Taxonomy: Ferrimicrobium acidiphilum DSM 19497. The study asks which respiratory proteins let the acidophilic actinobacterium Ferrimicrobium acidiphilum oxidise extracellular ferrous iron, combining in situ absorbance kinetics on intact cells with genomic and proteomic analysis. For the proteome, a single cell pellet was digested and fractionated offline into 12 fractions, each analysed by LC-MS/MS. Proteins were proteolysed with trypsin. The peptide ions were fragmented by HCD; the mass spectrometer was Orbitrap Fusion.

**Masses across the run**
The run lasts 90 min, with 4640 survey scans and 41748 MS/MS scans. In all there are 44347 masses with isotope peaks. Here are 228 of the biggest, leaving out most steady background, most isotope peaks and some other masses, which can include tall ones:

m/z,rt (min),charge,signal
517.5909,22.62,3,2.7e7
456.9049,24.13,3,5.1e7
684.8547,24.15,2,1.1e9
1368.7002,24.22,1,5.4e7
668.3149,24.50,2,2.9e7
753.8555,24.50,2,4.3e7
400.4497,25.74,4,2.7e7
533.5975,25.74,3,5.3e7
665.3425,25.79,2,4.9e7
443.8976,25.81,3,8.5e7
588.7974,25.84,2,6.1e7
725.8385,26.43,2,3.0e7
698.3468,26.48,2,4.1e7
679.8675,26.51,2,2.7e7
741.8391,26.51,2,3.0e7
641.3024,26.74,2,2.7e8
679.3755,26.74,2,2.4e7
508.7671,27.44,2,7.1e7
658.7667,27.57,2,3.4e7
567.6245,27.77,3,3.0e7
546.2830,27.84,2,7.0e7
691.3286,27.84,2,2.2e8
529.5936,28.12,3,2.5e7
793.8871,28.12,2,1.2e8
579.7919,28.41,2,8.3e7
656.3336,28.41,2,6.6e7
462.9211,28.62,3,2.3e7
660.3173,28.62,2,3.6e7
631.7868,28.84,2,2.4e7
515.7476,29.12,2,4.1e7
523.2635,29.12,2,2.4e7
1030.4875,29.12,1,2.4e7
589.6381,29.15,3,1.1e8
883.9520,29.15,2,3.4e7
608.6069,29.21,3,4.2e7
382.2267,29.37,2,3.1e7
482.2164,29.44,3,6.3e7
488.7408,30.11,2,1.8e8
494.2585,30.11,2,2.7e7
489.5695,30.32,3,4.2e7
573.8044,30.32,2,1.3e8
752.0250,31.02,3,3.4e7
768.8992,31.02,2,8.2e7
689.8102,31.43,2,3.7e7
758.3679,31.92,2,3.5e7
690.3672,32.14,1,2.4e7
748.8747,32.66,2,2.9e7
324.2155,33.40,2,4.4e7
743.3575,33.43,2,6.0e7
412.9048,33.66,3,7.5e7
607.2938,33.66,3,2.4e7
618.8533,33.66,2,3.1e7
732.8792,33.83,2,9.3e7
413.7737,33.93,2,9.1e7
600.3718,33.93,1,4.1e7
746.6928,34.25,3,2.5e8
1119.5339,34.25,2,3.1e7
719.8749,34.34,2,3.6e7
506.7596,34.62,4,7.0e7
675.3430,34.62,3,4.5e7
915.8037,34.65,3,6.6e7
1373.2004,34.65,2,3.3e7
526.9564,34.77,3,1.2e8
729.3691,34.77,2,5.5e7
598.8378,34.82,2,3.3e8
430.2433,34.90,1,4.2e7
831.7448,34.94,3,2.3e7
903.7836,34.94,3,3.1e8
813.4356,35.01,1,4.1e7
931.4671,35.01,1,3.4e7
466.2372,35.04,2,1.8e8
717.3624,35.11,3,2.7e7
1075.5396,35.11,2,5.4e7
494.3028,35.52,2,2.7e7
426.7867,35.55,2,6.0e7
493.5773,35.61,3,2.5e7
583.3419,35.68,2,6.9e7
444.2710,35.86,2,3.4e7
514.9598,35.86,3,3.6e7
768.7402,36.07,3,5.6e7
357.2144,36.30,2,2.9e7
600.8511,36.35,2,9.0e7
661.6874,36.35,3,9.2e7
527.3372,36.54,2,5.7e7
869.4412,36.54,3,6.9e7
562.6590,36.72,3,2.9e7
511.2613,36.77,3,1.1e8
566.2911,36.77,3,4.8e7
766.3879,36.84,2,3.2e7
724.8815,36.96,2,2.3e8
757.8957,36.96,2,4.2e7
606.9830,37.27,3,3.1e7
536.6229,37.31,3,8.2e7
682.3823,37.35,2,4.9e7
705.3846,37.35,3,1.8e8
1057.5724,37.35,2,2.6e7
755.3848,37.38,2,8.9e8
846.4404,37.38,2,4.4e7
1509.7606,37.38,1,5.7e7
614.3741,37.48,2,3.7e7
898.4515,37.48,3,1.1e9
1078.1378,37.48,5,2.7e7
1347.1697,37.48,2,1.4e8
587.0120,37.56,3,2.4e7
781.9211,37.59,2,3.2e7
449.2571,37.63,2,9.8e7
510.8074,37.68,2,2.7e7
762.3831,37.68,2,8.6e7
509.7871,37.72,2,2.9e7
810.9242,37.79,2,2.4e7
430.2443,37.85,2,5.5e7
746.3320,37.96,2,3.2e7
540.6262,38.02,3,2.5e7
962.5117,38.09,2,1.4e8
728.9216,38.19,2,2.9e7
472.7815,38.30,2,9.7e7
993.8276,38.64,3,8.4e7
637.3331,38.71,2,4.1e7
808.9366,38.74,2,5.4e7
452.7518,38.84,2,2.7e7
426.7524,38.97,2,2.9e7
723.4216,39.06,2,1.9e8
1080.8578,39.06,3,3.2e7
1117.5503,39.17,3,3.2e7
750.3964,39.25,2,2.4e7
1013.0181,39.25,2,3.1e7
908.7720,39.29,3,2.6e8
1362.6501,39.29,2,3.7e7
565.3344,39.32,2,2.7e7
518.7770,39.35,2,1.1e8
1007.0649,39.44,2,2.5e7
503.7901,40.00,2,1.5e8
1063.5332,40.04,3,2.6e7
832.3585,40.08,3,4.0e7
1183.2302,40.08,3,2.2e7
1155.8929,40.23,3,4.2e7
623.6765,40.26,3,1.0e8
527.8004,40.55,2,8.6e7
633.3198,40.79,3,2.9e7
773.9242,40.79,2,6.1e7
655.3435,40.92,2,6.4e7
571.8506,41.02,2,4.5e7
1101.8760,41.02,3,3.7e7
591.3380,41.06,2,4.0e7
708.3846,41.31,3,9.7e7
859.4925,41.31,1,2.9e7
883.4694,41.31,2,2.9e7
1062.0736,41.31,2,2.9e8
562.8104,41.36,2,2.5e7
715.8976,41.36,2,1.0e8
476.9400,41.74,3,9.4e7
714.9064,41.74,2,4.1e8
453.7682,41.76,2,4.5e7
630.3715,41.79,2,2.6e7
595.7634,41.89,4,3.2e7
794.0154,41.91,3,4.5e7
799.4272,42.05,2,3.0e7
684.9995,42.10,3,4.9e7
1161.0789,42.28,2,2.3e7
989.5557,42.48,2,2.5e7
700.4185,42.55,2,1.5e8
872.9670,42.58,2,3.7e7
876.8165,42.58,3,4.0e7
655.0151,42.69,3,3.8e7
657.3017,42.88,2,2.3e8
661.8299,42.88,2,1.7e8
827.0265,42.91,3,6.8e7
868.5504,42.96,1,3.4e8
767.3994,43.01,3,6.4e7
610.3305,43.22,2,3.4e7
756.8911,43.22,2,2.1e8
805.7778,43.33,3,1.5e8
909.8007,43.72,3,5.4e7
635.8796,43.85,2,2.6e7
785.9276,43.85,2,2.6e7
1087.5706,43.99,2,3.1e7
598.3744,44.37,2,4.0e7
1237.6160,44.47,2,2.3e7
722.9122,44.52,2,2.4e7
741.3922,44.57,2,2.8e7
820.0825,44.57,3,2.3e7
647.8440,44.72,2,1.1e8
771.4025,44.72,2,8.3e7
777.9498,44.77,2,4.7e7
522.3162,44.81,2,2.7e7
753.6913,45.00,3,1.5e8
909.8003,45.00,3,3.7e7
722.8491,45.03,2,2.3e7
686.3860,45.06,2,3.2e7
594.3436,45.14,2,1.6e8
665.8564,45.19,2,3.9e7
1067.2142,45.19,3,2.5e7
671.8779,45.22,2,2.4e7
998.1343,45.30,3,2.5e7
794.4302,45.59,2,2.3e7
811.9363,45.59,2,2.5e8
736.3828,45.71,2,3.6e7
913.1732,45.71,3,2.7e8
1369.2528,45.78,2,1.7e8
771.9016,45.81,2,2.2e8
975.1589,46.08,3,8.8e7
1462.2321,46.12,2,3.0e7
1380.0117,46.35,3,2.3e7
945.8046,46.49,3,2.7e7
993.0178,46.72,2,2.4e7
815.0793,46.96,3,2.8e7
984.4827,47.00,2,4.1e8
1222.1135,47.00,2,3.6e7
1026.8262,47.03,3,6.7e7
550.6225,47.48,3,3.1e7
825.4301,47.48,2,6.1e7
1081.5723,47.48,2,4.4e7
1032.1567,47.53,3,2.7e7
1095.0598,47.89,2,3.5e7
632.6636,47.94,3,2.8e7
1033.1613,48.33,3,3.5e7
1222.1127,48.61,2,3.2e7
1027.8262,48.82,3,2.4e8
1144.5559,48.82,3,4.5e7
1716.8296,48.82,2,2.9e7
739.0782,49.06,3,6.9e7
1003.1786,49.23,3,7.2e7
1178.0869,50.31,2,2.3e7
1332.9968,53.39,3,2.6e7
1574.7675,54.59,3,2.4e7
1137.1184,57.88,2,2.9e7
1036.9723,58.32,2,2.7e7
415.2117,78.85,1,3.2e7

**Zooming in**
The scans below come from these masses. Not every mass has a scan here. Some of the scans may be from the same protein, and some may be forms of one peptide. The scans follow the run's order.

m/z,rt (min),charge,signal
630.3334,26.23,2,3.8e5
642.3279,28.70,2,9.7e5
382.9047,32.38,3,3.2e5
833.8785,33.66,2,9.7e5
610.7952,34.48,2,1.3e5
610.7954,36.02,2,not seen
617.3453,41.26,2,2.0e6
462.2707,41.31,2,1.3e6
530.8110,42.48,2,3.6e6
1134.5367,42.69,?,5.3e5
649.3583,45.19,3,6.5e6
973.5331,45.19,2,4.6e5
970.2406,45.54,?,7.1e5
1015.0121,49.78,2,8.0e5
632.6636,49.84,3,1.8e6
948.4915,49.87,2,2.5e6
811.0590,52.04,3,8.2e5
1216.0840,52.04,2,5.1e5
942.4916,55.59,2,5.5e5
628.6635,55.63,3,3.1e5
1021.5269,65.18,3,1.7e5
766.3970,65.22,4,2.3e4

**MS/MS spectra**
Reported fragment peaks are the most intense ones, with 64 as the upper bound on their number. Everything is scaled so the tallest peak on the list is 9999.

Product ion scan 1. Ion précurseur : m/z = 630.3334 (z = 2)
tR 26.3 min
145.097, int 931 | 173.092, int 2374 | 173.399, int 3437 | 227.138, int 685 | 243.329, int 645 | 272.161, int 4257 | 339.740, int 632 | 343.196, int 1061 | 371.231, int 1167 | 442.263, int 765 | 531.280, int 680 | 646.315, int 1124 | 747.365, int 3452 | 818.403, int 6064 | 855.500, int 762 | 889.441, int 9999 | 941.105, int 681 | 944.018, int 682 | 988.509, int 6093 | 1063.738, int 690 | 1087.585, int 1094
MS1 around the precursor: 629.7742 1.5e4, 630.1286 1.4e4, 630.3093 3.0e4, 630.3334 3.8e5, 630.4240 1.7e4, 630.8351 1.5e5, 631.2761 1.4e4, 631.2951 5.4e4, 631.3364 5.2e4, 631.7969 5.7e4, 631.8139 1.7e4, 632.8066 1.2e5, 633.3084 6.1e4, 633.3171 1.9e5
Fragment annotation: y5 at 646.315; y6 at 747.365; y7 at 818.403; y8 at 889.441; y9 at 988.509; y10 at 1087.585; b2 at 173.092; b3 at 272.161; b4 at 371.231; b5 at 442.263; a2 at 145.097; internal VAAT at 343.196
Interpretation: TAVVAATDNEIR
Confidence: very high, 99%
Source protein: Peptidase M20 domain-containing protein 2 (abgB, A0A0D8FY09)

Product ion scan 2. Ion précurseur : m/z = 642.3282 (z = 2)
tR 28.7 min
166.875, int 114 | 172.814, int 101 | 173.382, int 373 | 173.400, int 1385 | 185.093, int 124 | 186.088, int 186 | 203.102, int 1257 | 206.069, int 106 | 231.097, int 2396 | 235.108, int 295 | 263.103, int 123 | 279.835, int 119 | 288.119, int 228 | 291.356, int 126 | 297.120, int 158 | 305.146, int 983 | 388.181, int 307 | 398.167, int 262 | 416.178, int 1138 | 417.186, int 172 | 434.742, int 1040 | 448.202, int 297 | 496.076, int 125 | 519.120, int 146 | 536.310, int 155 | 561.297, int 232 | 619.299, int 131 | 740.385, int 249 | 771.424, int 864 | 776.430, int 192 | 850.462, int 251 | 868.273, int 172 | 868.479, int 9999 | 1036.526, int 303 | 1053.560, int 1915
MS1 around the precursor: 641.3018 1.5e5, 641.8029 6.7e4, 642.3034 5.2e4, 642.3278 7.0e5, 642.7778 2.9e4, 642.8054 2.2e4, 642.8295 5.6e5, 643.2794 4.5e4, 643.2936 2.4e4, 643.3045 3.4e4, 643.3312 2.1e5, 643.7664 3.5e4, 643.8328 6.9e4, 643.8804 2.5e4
Fragment annotation: y4 at 448.202; y7 at 771.424; y8 at 868.479; y8²⁺ at 434.742; y10 at 1053.560; b2 at 231.097; b3 at 288.119; b4 at 416.178; y8-H2O at 850.462; y10-NH3 at 1036.526; b4-H2O at 398.167; a2 at 203.102; a4 at 388.181; internal GQ at 186.088; internal PPLLD at 536.310
Interpretation: TEGQPPLLDEGK
Confidence: very high, 99%
Source protein: Glutamine synthetase (glnA1, A0A0D8FVU3)

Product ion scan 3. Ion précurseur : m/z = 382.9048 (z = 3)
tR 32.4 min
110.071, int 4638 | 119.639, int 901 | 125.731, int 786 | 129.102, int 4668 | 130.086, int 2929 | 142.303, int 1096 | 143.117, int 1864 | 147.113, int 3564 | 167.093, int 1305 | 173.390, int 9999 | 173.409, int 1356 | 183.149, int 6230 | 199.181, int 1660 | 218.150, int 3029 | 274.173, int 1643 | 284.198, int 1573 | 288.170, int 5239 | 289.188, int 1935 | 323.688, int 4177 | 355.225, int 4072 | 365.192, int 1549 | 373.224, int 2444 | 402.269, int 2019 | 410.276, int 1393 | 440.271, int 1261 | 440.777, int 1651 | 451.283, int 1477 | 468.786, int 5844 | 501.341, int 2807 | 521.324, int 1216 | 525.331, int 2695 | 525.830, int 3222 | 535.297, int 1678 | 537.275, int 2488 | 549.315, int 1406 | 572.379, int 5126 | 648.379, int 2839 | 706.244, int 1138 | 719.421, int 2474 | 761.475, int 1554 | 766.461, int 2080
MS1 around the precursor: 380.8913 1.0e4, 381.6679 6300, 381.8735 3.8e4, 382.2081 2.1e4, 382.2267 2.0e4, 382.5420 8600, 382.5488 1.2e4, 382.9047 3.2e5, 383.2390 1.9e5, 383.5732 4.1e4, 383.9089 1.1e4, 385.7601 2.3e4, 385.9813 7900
Fragment annotation: y1 at 147.113; y2 at 218.150; y3 at 289.188; y4 at 402.269; y5 at 501.341; y6 at 572.379; y7²⁺ at 355.225; y8 at 766.461; y9²⁺ at 440.271; y10²⁺ at 468.786; y11²⁺ at 525.331; b6²⁺ at 288.170; b7²⁺ at 323.688; b8²⁺ at 373.224; y1-H2O at 129.102; y1-NH3 at 130.086; a2 at 183.149; internal LGL at 284.198; internal GLGH at 365.192; immonium H at 110.071; y11²⁺ M+1 at 525.830
Interpretation: PLGLGHAVLAAK
Confidence: very high, 99%
Source protein: UTP--glucose-1-phosphate uridylyltransferase (gtaB, A0A0D8FWZ8)

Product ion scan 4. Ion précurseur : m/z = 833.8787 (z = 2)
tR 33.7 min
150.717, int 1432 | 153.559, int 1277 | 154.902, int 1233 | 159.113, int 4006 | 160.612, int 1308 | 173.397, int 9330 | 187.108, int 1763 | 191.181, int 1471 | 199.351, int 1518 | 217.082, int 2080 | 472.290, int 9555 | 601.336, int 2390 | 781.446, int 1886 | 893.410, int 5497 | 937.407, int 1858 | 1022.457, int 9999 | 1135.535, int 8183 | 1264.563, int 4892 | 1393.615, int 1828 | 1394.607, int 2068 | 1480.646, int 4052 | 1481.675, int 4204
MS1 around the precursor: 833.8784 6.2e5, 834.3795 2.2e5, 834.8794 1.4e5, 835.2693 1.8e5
Fragment annotation: y4 at 472.290; y5 at 601.336; y7 at 893.410; y8 at 1022.457; y9 at 1135.535; y10 at 1264.563; y11 at 1393.615; y12 at 1480.646; b2 at 187.108; a2 at 159.113; internal SE at 217.082; y11 M+1 at 1394.607
Interpretation: SVSEELEM[Dioxidation]EEPSLR
Confidence: high, 90%
Source protein: 50S ribosomal protein L25 (rplY, A0A0D8FUX0)

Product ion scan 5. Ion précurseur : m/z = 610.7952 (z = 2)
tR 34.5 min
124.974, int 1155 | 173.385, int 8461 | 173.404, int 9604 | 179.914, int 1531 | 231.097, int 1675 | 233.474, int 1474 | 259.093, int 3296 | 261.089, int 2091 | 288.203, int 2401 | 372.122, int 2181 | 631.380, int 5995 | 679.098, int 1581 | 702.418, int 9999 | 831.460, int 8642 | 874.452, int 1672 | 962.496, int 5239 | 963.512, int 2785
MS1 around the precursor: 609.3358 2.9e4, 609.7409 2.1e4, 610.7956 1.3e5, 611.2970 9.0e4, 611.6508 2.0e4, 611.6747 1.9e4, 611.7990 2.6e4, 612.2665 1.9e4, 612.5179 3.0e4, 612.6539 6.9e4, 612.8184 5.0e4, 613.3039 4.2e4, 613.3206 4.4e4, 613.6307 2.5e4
Fragment annotation: y2 at 288.203; y5 at 631.380; y6 at 702.418; y7 at 831.460; y8 at 962.496; b2 at 259.093; b3-H2O at 372.122; a2 at 231.097; internal EM at 261.089
Interpretation: EEMEATIELR
Confidence: very high, 99%
Source protein: 50S ribosomal protein L25 (rplY, A0A0D8FUX0)

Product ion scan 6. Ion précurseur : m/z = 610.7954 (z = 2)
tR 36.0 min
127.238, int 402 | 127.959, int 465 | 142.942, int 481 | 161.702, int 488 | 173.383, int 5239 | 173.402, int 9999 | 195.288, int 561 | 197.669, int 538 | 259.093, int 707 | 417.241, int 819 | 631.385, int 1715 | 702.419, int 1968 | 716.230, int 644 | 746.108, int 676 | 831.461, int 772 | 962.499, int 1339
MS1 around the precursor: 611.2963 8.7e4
The same precursor as scan 5, but 2 min later. Shared peaks include scan 5's b2, y5, y6, y7 and y8.
Fragment annotation: y3 at 417.241; y5 at 631.385; y6 at 702.419; y7 at 831.461; y8 at 962.499; b2 at 259.093
Interpretation: EEMEATIELR
Confidence: very high, 99%
Source protein: 50S ribosomal protein L25 (rplY, A0A0D8FUX0)

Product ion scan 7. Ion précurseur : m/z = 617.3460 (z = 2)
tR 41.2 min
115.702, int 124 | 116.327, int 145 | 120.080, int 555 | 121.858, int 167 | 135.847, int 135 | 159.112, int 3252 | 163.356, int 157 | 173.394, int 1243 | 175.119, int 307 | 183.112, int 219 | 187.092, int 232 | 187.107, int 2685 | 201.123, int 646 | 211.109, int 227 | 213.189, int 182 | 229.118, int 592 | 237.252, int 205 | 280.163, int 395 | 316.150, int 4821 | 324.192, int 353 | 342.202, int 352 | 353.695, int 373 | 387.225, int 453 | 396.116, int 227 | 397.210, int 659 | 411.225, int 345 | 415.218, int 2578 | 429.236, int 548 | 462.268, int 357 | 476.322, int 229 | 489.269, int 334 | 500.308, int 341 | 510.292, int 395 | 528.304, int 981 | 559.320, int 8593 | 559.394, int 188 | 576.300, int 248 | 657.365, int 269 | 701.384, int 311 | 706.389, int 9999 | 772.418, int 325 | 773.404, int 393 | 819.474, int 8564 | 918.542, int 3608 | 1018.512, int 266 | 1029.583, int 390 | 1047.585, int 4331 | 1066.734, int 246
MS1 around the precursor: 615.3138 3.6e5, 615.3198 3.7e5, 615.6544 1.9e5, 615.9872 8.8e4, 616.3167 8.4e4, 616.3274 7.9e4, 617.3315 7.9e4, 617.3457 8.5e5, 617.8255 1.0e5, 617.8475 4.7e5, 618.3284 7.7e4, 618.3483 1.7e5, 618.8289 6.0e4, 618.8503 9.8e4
Fragment annotation: y1 at 175.119; y4 at 462.268; y5 at 559.320; y5²⁺ at 280.163; y6 at 706.389; y6²⁺ at 353.695; y7 at 819.474; y8 at 918.542; y9 at 1047.585; b2 at 187.107; b3 at 316.150; b4 at 415.218; b5 at 528.304; b7 at 772.418; b4-H2O at 397.210; b5-H2O at 510.292; b6-H2O at 657.365; a2 at 159.112; a4 at 387.225; a5 at 500.308; internal SL-H2O at 183.112; internal SL at 201.123; internal VE-H2O at 211.109; internal VE at 229.118; internal EVL-H2O at 324.192; internal EVL at 342.202; internal EVLF at 489.269; immonium F at 120.080
Interpretation: SVEVLFPSLSR
Confidence: very high, 99%
Source protein: Dihydrolipoyllysine-residue acetyltransferase component of pyruvate dehydrogenase complex (pdhC1, A0A0D8FWS1)

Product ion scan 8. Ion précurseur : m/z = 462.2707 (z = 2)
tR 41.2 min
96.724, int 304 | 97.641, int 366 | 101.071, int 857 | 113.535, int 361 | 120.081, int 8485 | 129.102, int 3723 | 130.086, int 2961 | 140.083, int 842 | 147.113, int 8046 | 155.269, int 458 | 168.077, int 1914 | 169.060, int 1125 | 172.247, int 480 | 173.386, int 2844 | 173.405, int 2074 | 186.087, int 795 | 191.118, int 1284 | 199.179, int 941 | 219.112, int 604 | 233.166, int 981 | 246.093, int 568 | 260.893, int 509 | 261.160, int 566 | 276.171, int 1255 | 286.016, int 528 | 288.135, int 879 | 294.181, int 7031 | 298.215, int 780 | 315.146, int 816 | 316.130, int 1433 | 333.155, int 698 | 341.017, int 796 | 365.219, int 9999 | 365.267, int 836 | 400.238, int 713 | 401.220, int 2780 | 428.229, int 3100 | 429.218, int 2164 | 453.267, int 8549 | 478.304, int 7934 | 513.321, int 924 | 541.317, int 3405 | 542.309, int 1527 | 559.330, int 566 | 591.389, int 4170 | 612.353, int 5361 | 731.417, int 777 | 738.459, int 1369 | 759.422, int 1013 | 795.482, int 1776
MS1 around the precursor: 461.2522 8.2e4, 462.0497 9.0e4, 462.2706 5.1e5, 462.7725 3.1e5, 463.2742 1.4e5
Fragment annotation: y1 at 147.113; y2 at 294.181; y3 at 365.219; y4 at 478.304; y5 at 591.389; y6 at 738.459; y7 at 795.482; b2 at 186.087; b3 at 333.155; b5 at 559.330; y1-H2O at 129.102; y1-NH3 at 130.086; y2-H2O at 276.171; b2-H2O at 168.077; b2-NH3 at 169.060; b3-H2O at 315.146; b3-NH3 at 316.130; b4-H2O at 428.229; b4-NH3 at 429.218; b5-H2O at 541.317; b6-H2O at 612.353; b7-H2O at 759.422; a1 at 101.071; parent-H2O²⁺ at 453.267; internal AF-CO at 191.118; internal AF at 219.112; internal FL-CO at 233.166; internal FL at 261.160; internal LIA at 298.215; immonium F at 120.081
Interpretation: QGFLIAFK
Confidence: very high, 99%
Source protein: GDT1 family protein (FEAC_25130, A0A0D8FRJ1)

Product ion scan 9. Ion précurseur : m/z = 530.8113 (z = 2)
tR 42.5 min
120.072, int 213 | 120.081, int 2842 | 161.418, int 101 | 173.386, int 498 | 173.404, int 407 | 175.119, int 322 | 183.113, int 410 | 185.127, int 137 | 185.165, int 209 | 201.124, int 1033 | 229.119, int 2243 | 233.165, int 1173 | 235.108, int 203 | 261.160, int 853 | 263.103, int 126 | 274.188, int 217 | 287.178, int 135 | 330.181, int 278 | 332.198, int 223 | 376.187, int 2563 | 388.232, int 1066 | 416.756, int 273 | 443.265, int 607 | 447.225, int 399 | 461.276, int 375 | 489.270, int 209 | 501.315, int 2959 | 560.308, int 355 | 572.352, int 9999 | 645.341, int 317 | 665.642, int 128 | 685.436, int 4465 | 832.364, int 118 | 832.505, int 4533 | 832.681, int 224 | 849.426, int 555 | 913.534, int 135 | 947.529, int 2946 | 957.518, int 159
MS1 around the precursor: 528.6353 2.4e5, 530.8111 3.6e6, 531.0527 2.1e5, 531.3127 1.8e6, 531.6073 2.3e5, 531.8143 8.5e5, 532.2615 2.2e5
Fragment annotation: y1 at 175.119; y2 at 274.188; y3 at 388.232; y4 at 501.315; y5 at 572.352; y6 at 685.436; y7 at 832.505; y7²⁺ at 416.756; y8 at 947.529; b2 at 229.119; b3 at 376.187; b4 at 489.270; b5 at 560.308; a2 at 201.124; a4 at 461.276; internal LA at 185.127; internal FL-CO at 233.165; internal DF-CO at 235.108; internal FL at 261.160; internal DF at 263.103; internal FLA at 332.198; internal DFLA at 447.225; immonium F at 120.081
Interpretation: LDFLAINVR
Confidence: very high, 99%
Source protein: 50S ribosomal protein L25 (rplY, A0A0D8FUX0)

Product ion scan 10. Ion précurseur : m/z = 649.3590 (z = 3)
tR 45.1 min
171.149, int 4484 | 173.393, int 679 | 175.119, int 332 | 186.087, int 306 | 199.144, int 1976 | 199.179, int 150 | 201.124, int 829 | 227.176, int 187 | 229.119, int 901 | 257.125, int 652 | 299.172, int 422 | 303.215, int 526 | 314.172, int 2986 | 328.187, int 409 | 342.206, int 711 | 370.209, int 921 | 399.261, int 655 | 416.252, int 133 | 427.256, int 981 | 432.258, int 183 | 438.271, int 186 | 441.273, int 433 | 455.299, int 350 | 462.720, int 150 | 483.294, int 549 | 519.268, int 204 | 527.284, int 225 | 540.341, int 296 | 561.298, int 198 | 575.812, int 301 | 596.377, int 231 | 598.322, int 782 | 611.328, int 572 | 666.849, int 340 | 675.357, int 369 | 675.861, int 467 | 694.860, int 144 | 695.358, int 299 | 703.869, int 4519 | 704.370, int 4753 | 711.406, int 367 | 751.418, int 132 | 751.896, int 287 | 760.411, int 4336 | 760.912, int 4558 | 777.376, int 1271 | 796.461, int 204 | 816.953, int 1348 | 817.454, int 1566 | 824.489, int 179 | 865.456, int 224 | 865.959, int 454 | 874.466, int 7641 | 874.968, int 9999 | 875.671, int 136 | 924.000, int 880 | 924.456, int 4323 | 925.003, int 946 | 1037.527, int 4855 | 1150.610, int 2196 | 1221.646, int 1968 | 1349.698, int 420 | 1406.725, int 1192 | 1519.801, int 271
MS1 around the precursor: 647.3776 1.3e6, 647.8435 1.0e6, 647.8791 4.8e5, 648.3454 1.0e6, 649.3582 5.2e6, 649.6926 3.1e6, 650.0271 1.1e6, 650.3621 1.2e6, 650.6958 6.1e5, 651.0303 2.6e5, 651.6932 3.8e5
Fragment annotation: y1 at 175.119; y2 at 303.215; y3 at 432.258; y4 at 561.298; y6 at 777.376; y7²⁺ at 462.720; y8 at 1037.527; y8²⁺ at 519.268; y9 at 1150.610; y9²⁺ at 575.812; y10 at 1221.646; y10²⁺ at 611.328; y11 at 1349.698; y11²⁺ at 675.357; y12 at 1406.725; y12²⁺ at 703.869; y13 at 1519.801; y13²⁺ at 760.411; y14²⁺ at 816.953; y15²⁺ at 874.466; y16²⁺ at 924.000; b2 at 199.144; b3 at 314.172; b4 at 427.256; b5 at 540.341; b8 at 796.461; y11-NH3²⁺ at 666.849; y12-H2O²⁺ at 694.860; y12-NH3²⁺ at 695.358; y13-NH3²⁺ at 751.896; y15-H2O²⁺ at 865.456; y15-NH3²⁺ at 865.959; a2 at 171.149; a4 at 399.261; internal GQ at 186.087; internal DI-CO at 201.124; internal IL at 227.176; internal DI at 229.119; internal GQA at 257.125; internal LGQ at 299.172; internal VDI at 328.187; internal LGQA at 370.209; internal VDIL at 441.273; y11²⁺ M+1 at 675.861; y12²⁺ M+1 at 704.370; y13²⁺ M+1 at 760.912; y14²⁺ M+1 at 817.454; y15²⁺ M+1 at 874.968
Interpretation: VVDILGQAILFESEEKR
Confidence: very high, 99%
Source protein: 2,3-dehydroadipyl-CoA hydratase (paaF2, A0A0D8FU76)

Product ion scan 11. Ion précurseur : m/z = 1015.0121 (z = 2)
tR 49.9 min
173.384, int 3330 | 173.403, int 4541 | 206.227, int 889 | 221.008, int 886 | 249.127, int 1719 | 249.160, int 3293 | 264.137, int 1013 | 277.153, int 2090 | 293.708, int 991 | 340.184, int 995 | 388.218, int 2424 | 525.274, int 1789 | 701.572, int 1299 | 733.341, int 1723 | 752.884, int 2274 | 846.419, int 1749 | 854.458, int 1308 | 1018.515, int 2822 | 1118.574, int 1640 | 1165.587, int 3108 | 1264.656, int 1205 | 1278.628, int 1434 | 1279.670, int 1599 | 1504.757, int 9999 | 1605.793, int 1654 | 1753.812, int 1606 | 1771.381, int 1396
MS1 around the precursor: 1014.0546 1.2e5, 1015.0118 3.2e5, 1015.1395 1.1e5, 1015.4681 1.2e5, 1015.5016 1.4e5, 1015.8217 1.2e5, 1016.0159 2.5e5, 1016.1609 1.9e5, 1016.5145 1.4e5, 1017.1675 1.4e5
Fragment annotation: y4 at 388.218; y7 at 733.341; y8 at 846.419; y10 at 1018.515; y11 at 1165.587; y14 at 1504.757; y14²⁺ at 752.884; y15 at 1605.793; b2 at 277.153; b4 at 525.274; a2 at 249.160; internal FT at 249.127
Interpretation: YLFTPEIFTAIEN[Deamidated]TPSGK
Confidence: high, 85%
Source protein: UTP--glucose-1-phosphate uridylyltransferase (gtaB, A0A0D8FWZ8)

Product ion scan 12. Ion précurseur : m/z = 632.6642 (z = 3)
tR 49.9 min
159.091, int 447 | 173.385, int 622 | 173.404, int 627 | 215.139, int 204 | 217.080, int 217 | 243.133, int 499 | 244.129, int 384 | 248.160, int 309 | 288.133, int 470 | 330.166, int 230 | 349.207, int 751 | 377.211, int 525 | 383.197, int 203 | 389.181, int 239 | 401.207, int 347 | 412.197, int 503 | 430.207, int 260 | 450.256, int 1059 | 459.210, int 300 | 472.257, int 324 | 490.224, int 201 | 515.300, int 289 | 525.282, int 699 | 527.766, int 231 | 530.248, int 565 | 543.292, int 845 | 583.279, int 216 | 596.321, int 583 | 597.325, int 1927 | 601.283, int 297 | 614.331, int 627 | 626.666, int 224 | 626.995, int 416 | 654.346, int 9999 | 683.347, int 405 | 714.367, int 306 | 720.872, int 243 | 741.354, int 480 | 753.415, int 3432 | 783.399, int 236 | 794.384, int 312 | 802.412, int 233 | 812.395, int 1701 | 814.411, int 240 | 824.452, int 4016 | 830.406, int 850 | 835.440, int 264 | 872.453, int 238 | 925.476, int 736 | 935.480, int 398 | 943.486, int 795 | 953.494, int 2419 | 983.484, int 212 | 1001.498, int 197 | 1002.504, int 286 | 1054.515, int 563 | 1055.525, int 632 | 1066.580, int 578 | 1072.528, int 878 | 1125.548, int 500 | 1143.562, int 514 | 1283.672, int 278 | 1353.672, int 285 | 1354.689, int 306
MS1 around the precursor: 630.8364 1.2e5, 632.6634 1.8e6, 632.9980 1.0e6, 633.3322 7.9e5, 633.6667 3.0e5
Fragment annotation: y2 at 248.160; y3 at 349.207; y4 at 450.256; y5 at 597.325; y6 at 654.346; y7 at 753.415; y7²⁺ at 377.211; y8 at 824.452; y9 at 953.494; y10 at 1066.580; b3 at 244.129; b4 at 430.207; b5 at 543.292; b6 at 614.331; b8 at 830.406; b9 at 943.486; b10 at 1072.528; b11 at 1143.562; y9-H2O at 935.480; b4-H2O at 412.197; b5-H2O at 525.282; b6-H2O at 596.321; b7-H2O at 683.347; b8-H2O at 812.395; b9-H2O at 925.476; b10-H2O at 1054.515; b11-H2O at 1125.548; a5 at 515.300; a8 at 802.412; internal EL-CO at 215.139; internal SE at 217.080; internal EL at 243.133; internal TW at 288.133; internal SEL at 330.166; internal SELE at 459.210; internal ATWL at 472.257; immonium W at 159.091; b10-H2O M+1 at 1055.525
Interpretation: AATWLASELEAVGFTTTK
Confidence: very high, 99%
Source protein: Peptidase M20 domain-containing protein 2 (abgB, A0A0D8FY09)

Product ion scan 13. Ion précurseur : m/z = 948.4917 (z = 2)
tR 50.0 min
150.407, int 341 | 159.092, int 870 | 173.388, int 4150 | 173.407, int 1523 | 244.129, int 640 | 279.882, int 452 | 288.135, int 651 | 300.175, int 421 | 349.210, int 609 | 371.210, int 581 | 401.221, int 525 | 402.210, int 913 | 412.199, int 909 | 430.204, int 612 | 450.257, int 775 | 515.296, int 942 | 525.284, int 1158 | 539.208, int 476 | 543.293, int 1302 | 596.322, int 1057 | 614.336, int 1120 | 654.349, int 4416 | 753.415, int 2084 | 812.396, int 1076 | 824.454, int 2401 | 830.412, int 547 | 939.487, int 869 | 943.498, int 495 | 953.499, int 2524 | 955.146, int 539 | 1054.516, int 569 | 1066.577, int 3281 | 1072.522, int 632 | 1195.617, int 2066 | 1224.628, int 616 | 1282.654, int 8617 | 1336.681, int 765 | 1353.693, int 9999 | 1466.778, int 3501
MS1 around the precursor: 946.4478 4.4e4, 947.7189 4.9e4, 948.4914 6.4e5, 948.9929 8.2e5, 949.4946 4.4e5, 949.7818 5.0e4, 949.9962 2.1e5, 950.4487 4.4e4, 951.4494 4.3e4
Same neutral mass as scan 12, in a different charge state and at about the same time. Recurring here: scan 12's b10, y3, y4, y6, y7, y8, y9 and y10.
Fragment annotation: y3 at 349.210; y4 at 450.257; y6 at 654.349; y7 at 753.415; y8 at 824.454; y9 at 953.499; y10 at 1066.577; y11 at 1195.617; y12 at 1282.654; y13 at 1353.693; y14 at 1466.778; b3 at 244.129; b4 at 430.204; b5 at 543.293; b6 at 614.336; b8 at 830.412; b9 at 943.498; b10 at 1072.522; y13-NH3 at 1336.681; b4-H2O at 412.199; b5-H2O at 525.284; b6-H2O at 596.322; b8-H2O at 812.396; b10-H2O at 1054.516; b12-H2O at 1224.628; a5 at 515.296; parent-H2O²⁺ at 939.487; internal TW at 288.135; internal WLA at 371.210; internal TWL at 401.221; immonium W at 159.092
Interpretation: AATWLASELEAVGFTTTK
Confidence: very high, 99%
Source protein: Peptidase M20 domain-containing protein 2 (abgB, A0A0D8FY09)

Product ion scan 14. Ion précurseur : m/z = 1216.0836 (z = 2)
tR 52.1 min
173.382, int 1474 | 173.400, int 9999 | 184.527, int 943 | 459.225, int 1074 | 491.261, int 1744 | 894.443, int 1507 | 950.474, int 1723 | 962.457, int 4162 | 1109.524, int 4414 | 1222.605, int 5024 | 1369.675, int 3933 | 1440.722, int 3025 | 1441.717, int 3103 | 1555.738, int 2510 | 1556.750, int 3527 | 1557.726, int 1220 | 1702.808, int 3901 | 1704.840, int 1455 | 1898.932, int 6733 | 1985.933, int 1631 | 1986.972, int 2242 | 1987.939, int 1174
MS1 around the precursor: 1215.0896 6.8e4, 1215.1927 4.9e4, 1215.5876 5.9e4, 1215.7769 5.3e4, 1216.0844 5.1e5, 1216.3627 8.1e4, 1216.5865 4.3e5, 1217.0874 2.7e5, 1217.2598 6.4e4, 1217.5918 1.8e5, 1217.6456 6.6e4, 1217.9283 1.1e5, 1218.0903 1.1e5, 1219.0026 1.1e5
Fragment annotation: y4 at 491.261; y8 at 962.457; y9 at 1109.524; y10 at 1222.605; y11 at 1369.675; y12 at 1440.722; y13 at 1555.738; y14 at 1702.808; y16 at 1898.932; internal PVFD at 459.225; y12 M+1 at 1441.717; y13 M+1 at 1556.750
Interpretation: TGVGMSPVFDAFLFNDEITQSR
Confidence: high, 90%
Source protein: Glutamine synthetase (glnA1, A0A0D8FVU3)

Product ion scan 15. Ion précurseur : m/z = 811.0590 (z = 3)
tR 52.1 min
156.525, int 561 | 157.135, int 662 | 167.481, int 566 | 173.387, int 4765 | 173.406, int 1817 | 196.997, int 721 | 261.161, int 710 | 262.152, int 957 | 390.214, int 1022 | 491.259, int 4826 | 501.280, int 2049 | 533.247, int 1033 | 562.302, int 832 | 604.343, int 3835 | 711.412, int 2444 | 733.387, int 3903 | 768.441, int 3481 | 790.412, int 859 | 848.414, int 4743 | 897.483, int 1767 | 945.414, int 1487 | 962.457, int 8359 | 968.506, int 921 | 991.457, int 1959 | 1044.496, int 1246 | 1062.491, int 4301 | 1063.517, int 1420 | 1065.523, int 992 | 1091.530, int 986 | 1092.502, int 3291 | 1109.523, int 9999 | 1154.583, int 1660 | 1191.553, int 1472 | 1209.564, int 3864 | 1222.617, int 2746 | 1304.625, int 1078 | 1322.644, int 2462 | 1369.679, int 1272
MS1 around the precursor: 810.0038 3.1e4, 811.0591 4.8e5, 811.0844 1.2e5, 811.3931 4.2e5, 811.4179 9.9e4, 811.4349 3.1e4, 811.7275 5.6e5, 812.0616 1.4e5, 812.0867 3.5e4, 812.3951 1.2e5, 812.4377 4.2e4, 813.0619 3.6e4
The same neutral mass as scan 14, in a different charge state and at about the same time. Recurring here: scan 14's y4, y8, y9, y10 and y11.
Fragment annotation: y2 at 262.152; y3 at 390.214; y4 at 491.259; y5 at 604.343; y6 at 733.387; y7 at 848.414; y8 at 962.457; y9 at 1109.523; y10 at 1222.617; y11 at 1369.679; b10 at 991.457; b11 at 1062.491; b12 at 1209.564; b13 at 1322.644; y9-NH3 at 1092.502; b12-H2O at 1191.553; internal FL at 261.161
Interpretation: TGVGMSPVFDAFLFNDEITQSR
Confidence: very high, 99%
Source protein: Glutamine synthetase (glnA1, A0A0D8FVU3)

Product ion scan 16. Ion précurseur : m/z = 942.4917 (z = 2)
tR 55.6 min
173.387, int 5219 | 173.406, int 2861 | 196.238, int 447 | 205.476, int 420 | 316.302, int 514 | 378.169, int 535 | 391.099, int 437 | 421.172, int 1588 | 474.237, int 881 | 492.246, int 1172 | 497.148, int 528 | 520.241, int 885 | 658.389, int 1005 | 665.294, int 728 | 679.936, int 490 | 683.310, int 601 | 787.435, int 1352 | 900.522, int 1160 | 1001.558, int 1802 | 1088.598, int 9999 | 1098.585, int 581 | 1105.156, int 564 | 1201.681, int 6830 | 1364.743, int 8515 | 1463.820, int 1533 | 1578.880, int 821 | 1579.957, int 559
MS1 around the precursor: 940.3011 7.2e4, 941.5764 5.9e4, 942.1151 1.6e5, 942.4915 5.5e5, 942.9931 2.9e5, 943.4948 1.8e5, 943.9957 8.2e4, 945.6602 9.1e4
Fragment annotation: y5 at 658.389; y6 at 787.435; y7 at 900.522; y8 at 1001.558; y9 at 1088.598; y10 at 1201.681; y11 at 1364.743; y12 at 1463.820; b4 at 421.172; b5 at 520.241; b6 at 683.310; b6-H2O at 665.294; a5 at 492.246; internal DVY at 378.169
Interpretation: FGTDVYISTLEQLLER
Confidence: very high, 99%
Source protein: Acetophenone carboxylase delta subunit (apc4, A0A0D8FXP2)

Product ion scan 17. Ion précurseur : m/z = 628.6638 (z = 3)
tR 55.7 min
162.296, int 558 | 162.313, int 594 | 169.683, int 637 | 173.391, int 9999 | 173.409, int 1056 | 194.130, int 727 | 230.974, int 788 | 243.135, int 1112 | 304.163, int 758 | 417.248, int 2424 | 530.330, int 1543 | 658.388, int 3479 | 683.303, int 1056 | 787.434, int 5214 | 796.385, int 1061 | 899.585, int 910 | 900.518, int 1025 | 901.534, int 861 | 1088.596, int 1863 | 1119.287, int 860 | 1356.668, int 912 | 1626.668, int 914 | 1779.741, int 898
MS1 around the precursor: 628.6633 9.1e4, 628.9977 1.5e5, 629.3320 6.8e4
Same neutral mass as scan 16, in a different charge state and at about the same time. Shared peaks include scan 16's b6, y5, y6, y7 and y9.
Fragment annotation: y2 at 304.163; y3 at 417.248; y4 at 530.330; y5 at 658.388; y6 at 787.434; y7 at 900.518; y9 at 1088.596; b6 at 683.303; b7 at 796.385; internal LE at 243.135
Interpretation: FGTDVYISTLEQLLER
Confidence: very high, 99%
Source protein: Acetophenone carboxylase delta subunit (apc4, A0A0D8FXP2)

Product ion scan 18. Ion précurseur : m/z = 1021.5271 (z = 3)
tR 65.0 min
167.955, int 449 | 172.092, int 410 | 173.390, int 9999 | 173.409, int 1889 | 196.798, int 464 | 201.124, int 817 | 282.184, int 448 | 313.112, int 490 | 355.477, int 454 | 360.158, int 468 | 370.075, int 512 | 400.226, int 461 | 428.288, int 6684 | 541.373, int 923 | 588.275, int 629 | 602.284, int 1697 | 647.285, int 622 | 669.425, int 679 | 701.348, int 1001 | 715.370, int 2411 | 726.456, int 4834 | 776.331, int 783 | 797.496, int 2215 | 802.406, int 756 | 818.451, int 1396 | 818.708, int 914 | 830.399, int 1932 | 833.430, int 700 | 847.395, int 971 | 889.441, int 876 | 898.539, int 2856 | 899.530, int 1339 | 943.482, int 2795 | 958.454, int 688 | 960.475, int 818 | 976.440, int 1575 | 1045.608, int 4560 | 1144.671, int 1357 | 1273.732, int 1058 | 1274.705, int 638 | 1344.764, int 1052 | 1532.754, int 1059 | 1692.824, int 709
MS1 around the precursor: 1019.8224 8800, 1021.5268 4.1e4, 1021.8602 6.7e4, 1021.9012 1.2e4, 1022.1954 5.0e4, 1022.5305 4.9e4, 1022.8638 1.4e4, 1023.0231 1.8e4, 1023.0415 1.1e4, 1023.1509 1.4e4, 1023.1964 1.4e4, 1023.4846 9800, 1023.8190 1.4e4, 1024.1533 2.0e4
Fragment annotation: y4 at 428.288; y5 at 541.373; y6 at 669.425; y7 at 726.456; y8 at 797.496; y9 at 898.539; y10 at 1045.608; y11 at 1144.671; y12 at 1273.732; y13 at 1344.764; y18²⁺ at 960.475; b5 at 588.275; b6 at 701.348; b7 at 830.399; b8 at 943.482; b13 at 1532.754; a2 at 201.124; a7 at 802.406; internal PLA at 282.184; internal PDF at 360.158; internal PDFLE at 602.284; internal PDFLEI at 715.370
Interpretation: DIPDFLEISLEM[Oxidation]LGEAEVFTAGQIPLAK
Confidence: very high, 99%
Source protein: 50S ribosomal protein L25 (rplY, A0A0D8FUX0)

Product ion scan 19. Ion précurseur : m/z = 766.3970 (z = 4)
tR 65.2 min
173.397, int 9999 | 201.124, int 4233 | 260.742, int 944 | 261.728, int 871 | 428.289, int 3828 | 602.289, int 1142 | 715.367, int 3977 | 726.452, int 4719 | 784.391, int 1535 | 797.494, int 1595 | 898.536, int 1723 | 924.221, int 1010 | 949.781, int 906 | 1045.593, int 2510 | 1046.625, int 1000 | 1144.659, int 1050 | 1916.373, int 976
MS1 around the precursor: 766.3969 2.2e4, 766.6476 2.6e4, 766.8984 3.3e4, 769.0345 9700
Same neutral mass as scan 18, at another charge and at about the same time. The peaks in common include scan 18's y4, y7, y8, y9, y10 and y11.
Fragment annotation: y4 at 428.289; y7 at 726.452; y8 at 797.494; y9 at 898.536; y10 at 1045.593; y11 at 1144.659; a2 at 201.124; internal PDFLEI at 715.367
Interpretation: DIPDFLEISLEM[Oxidation]LGEAEVFTAGQIPLAK
Confidence: low, 60%
Source protein: 50S ribosomal protein L25 (rplY, A0A0D8FUX0), if the peptide is right

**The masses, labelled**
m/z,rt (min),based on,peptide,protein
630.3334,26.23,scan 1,TAVVAATDNEIR,abgB
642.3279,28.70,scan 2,TEGQPPLLDEGK,glnA1
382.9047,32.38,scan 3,PLGLGHAVLAAK,gtaB
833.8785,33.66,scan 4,SVSEELEM[Dioxidation]EEPSLR,rplY
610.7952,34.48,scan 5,EEMEATIELR,rplY
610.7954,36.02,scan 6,EEMEATIELR,rplY
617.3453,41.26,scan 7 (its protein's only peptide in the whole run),SVEVLFPSLSR,pdhC1 (rests on one peptide)
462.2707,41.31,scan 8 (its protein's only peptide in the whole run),QGFLIAFK,GDT1 family protein (A0A0D8FRJ1) (rests on one peptide)
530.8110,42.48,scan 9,LDFLAINVR,rplY
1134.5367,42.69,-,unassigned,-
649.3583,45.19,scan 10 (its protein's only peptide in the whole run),VVDILGQAILFESEEKR,paaF2 (rests on one peptide)
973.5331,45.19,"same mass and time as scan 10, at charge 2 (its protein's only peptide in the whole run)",VVDILGQAILFESEEKR,paaF2 (rests on one peptide)
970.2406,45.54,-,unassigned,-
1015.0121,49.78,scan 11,YLFTPEIFTAIEN[Deamidated]TPSGK,gtaB
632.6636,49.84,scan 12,AATWLASELEAVGFTTTK,abgB
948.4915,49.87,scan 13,AATWLASELEAVGFTTTK,abgB
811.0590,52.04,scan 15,TGVGMSPVFDAFLFNDEITQSR,glnA1
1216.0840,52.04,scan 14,TGVGMSPVFDAFLFNDEITQSR,glnA1
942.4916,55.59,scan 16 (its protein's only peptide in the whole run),FGTDVYISTLEQLLER,apc4 (rests on one peptide)
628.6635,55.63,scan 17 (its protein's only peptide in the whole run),FGTDVYISTLEQLLER,apc4 (rests on one peptide)
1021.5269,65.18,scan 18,DIPDFLEISLEM[Oxidation]LGEAEVFTAGQIPLAK,rplY
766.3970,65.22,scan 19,DIPDFLEISLEM[Oxidation]LGEAEVFTAGQIPLAK (uncertain),"rplY, if the peptide is right"

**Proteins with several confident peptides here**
- Scans 1, 12 and 13: 2 peptides of Peptidase M20 domain-containing protein 2 (abgB, A0A0D8FY09). These scans cover residues 42-59 and 368-379 of its 388 residues.
- Scans 2, 14 and 15: 2 peptides of Glutamine synthetase (glnA1, A0A0D8FVU3). These scans cover residues 2-13 and 56-77 of its 452 residues.
- Scans 3 and 11: 2 peptides of UTP--glucose-1-phosphate uridylyltransferase (gtaB, A0A0D8FWZ8). These scans cover residues 107-118 and 207-224 of its 294 residues.
- Scans 4, 5, 6, 9 and 18: 4 peptides of 50S ribosomal protein L25 (rplY, A0A0D8FUX0). These scans cover residues 89-121 and 128-155 of its 174 residues. Scan 19 may belong here too.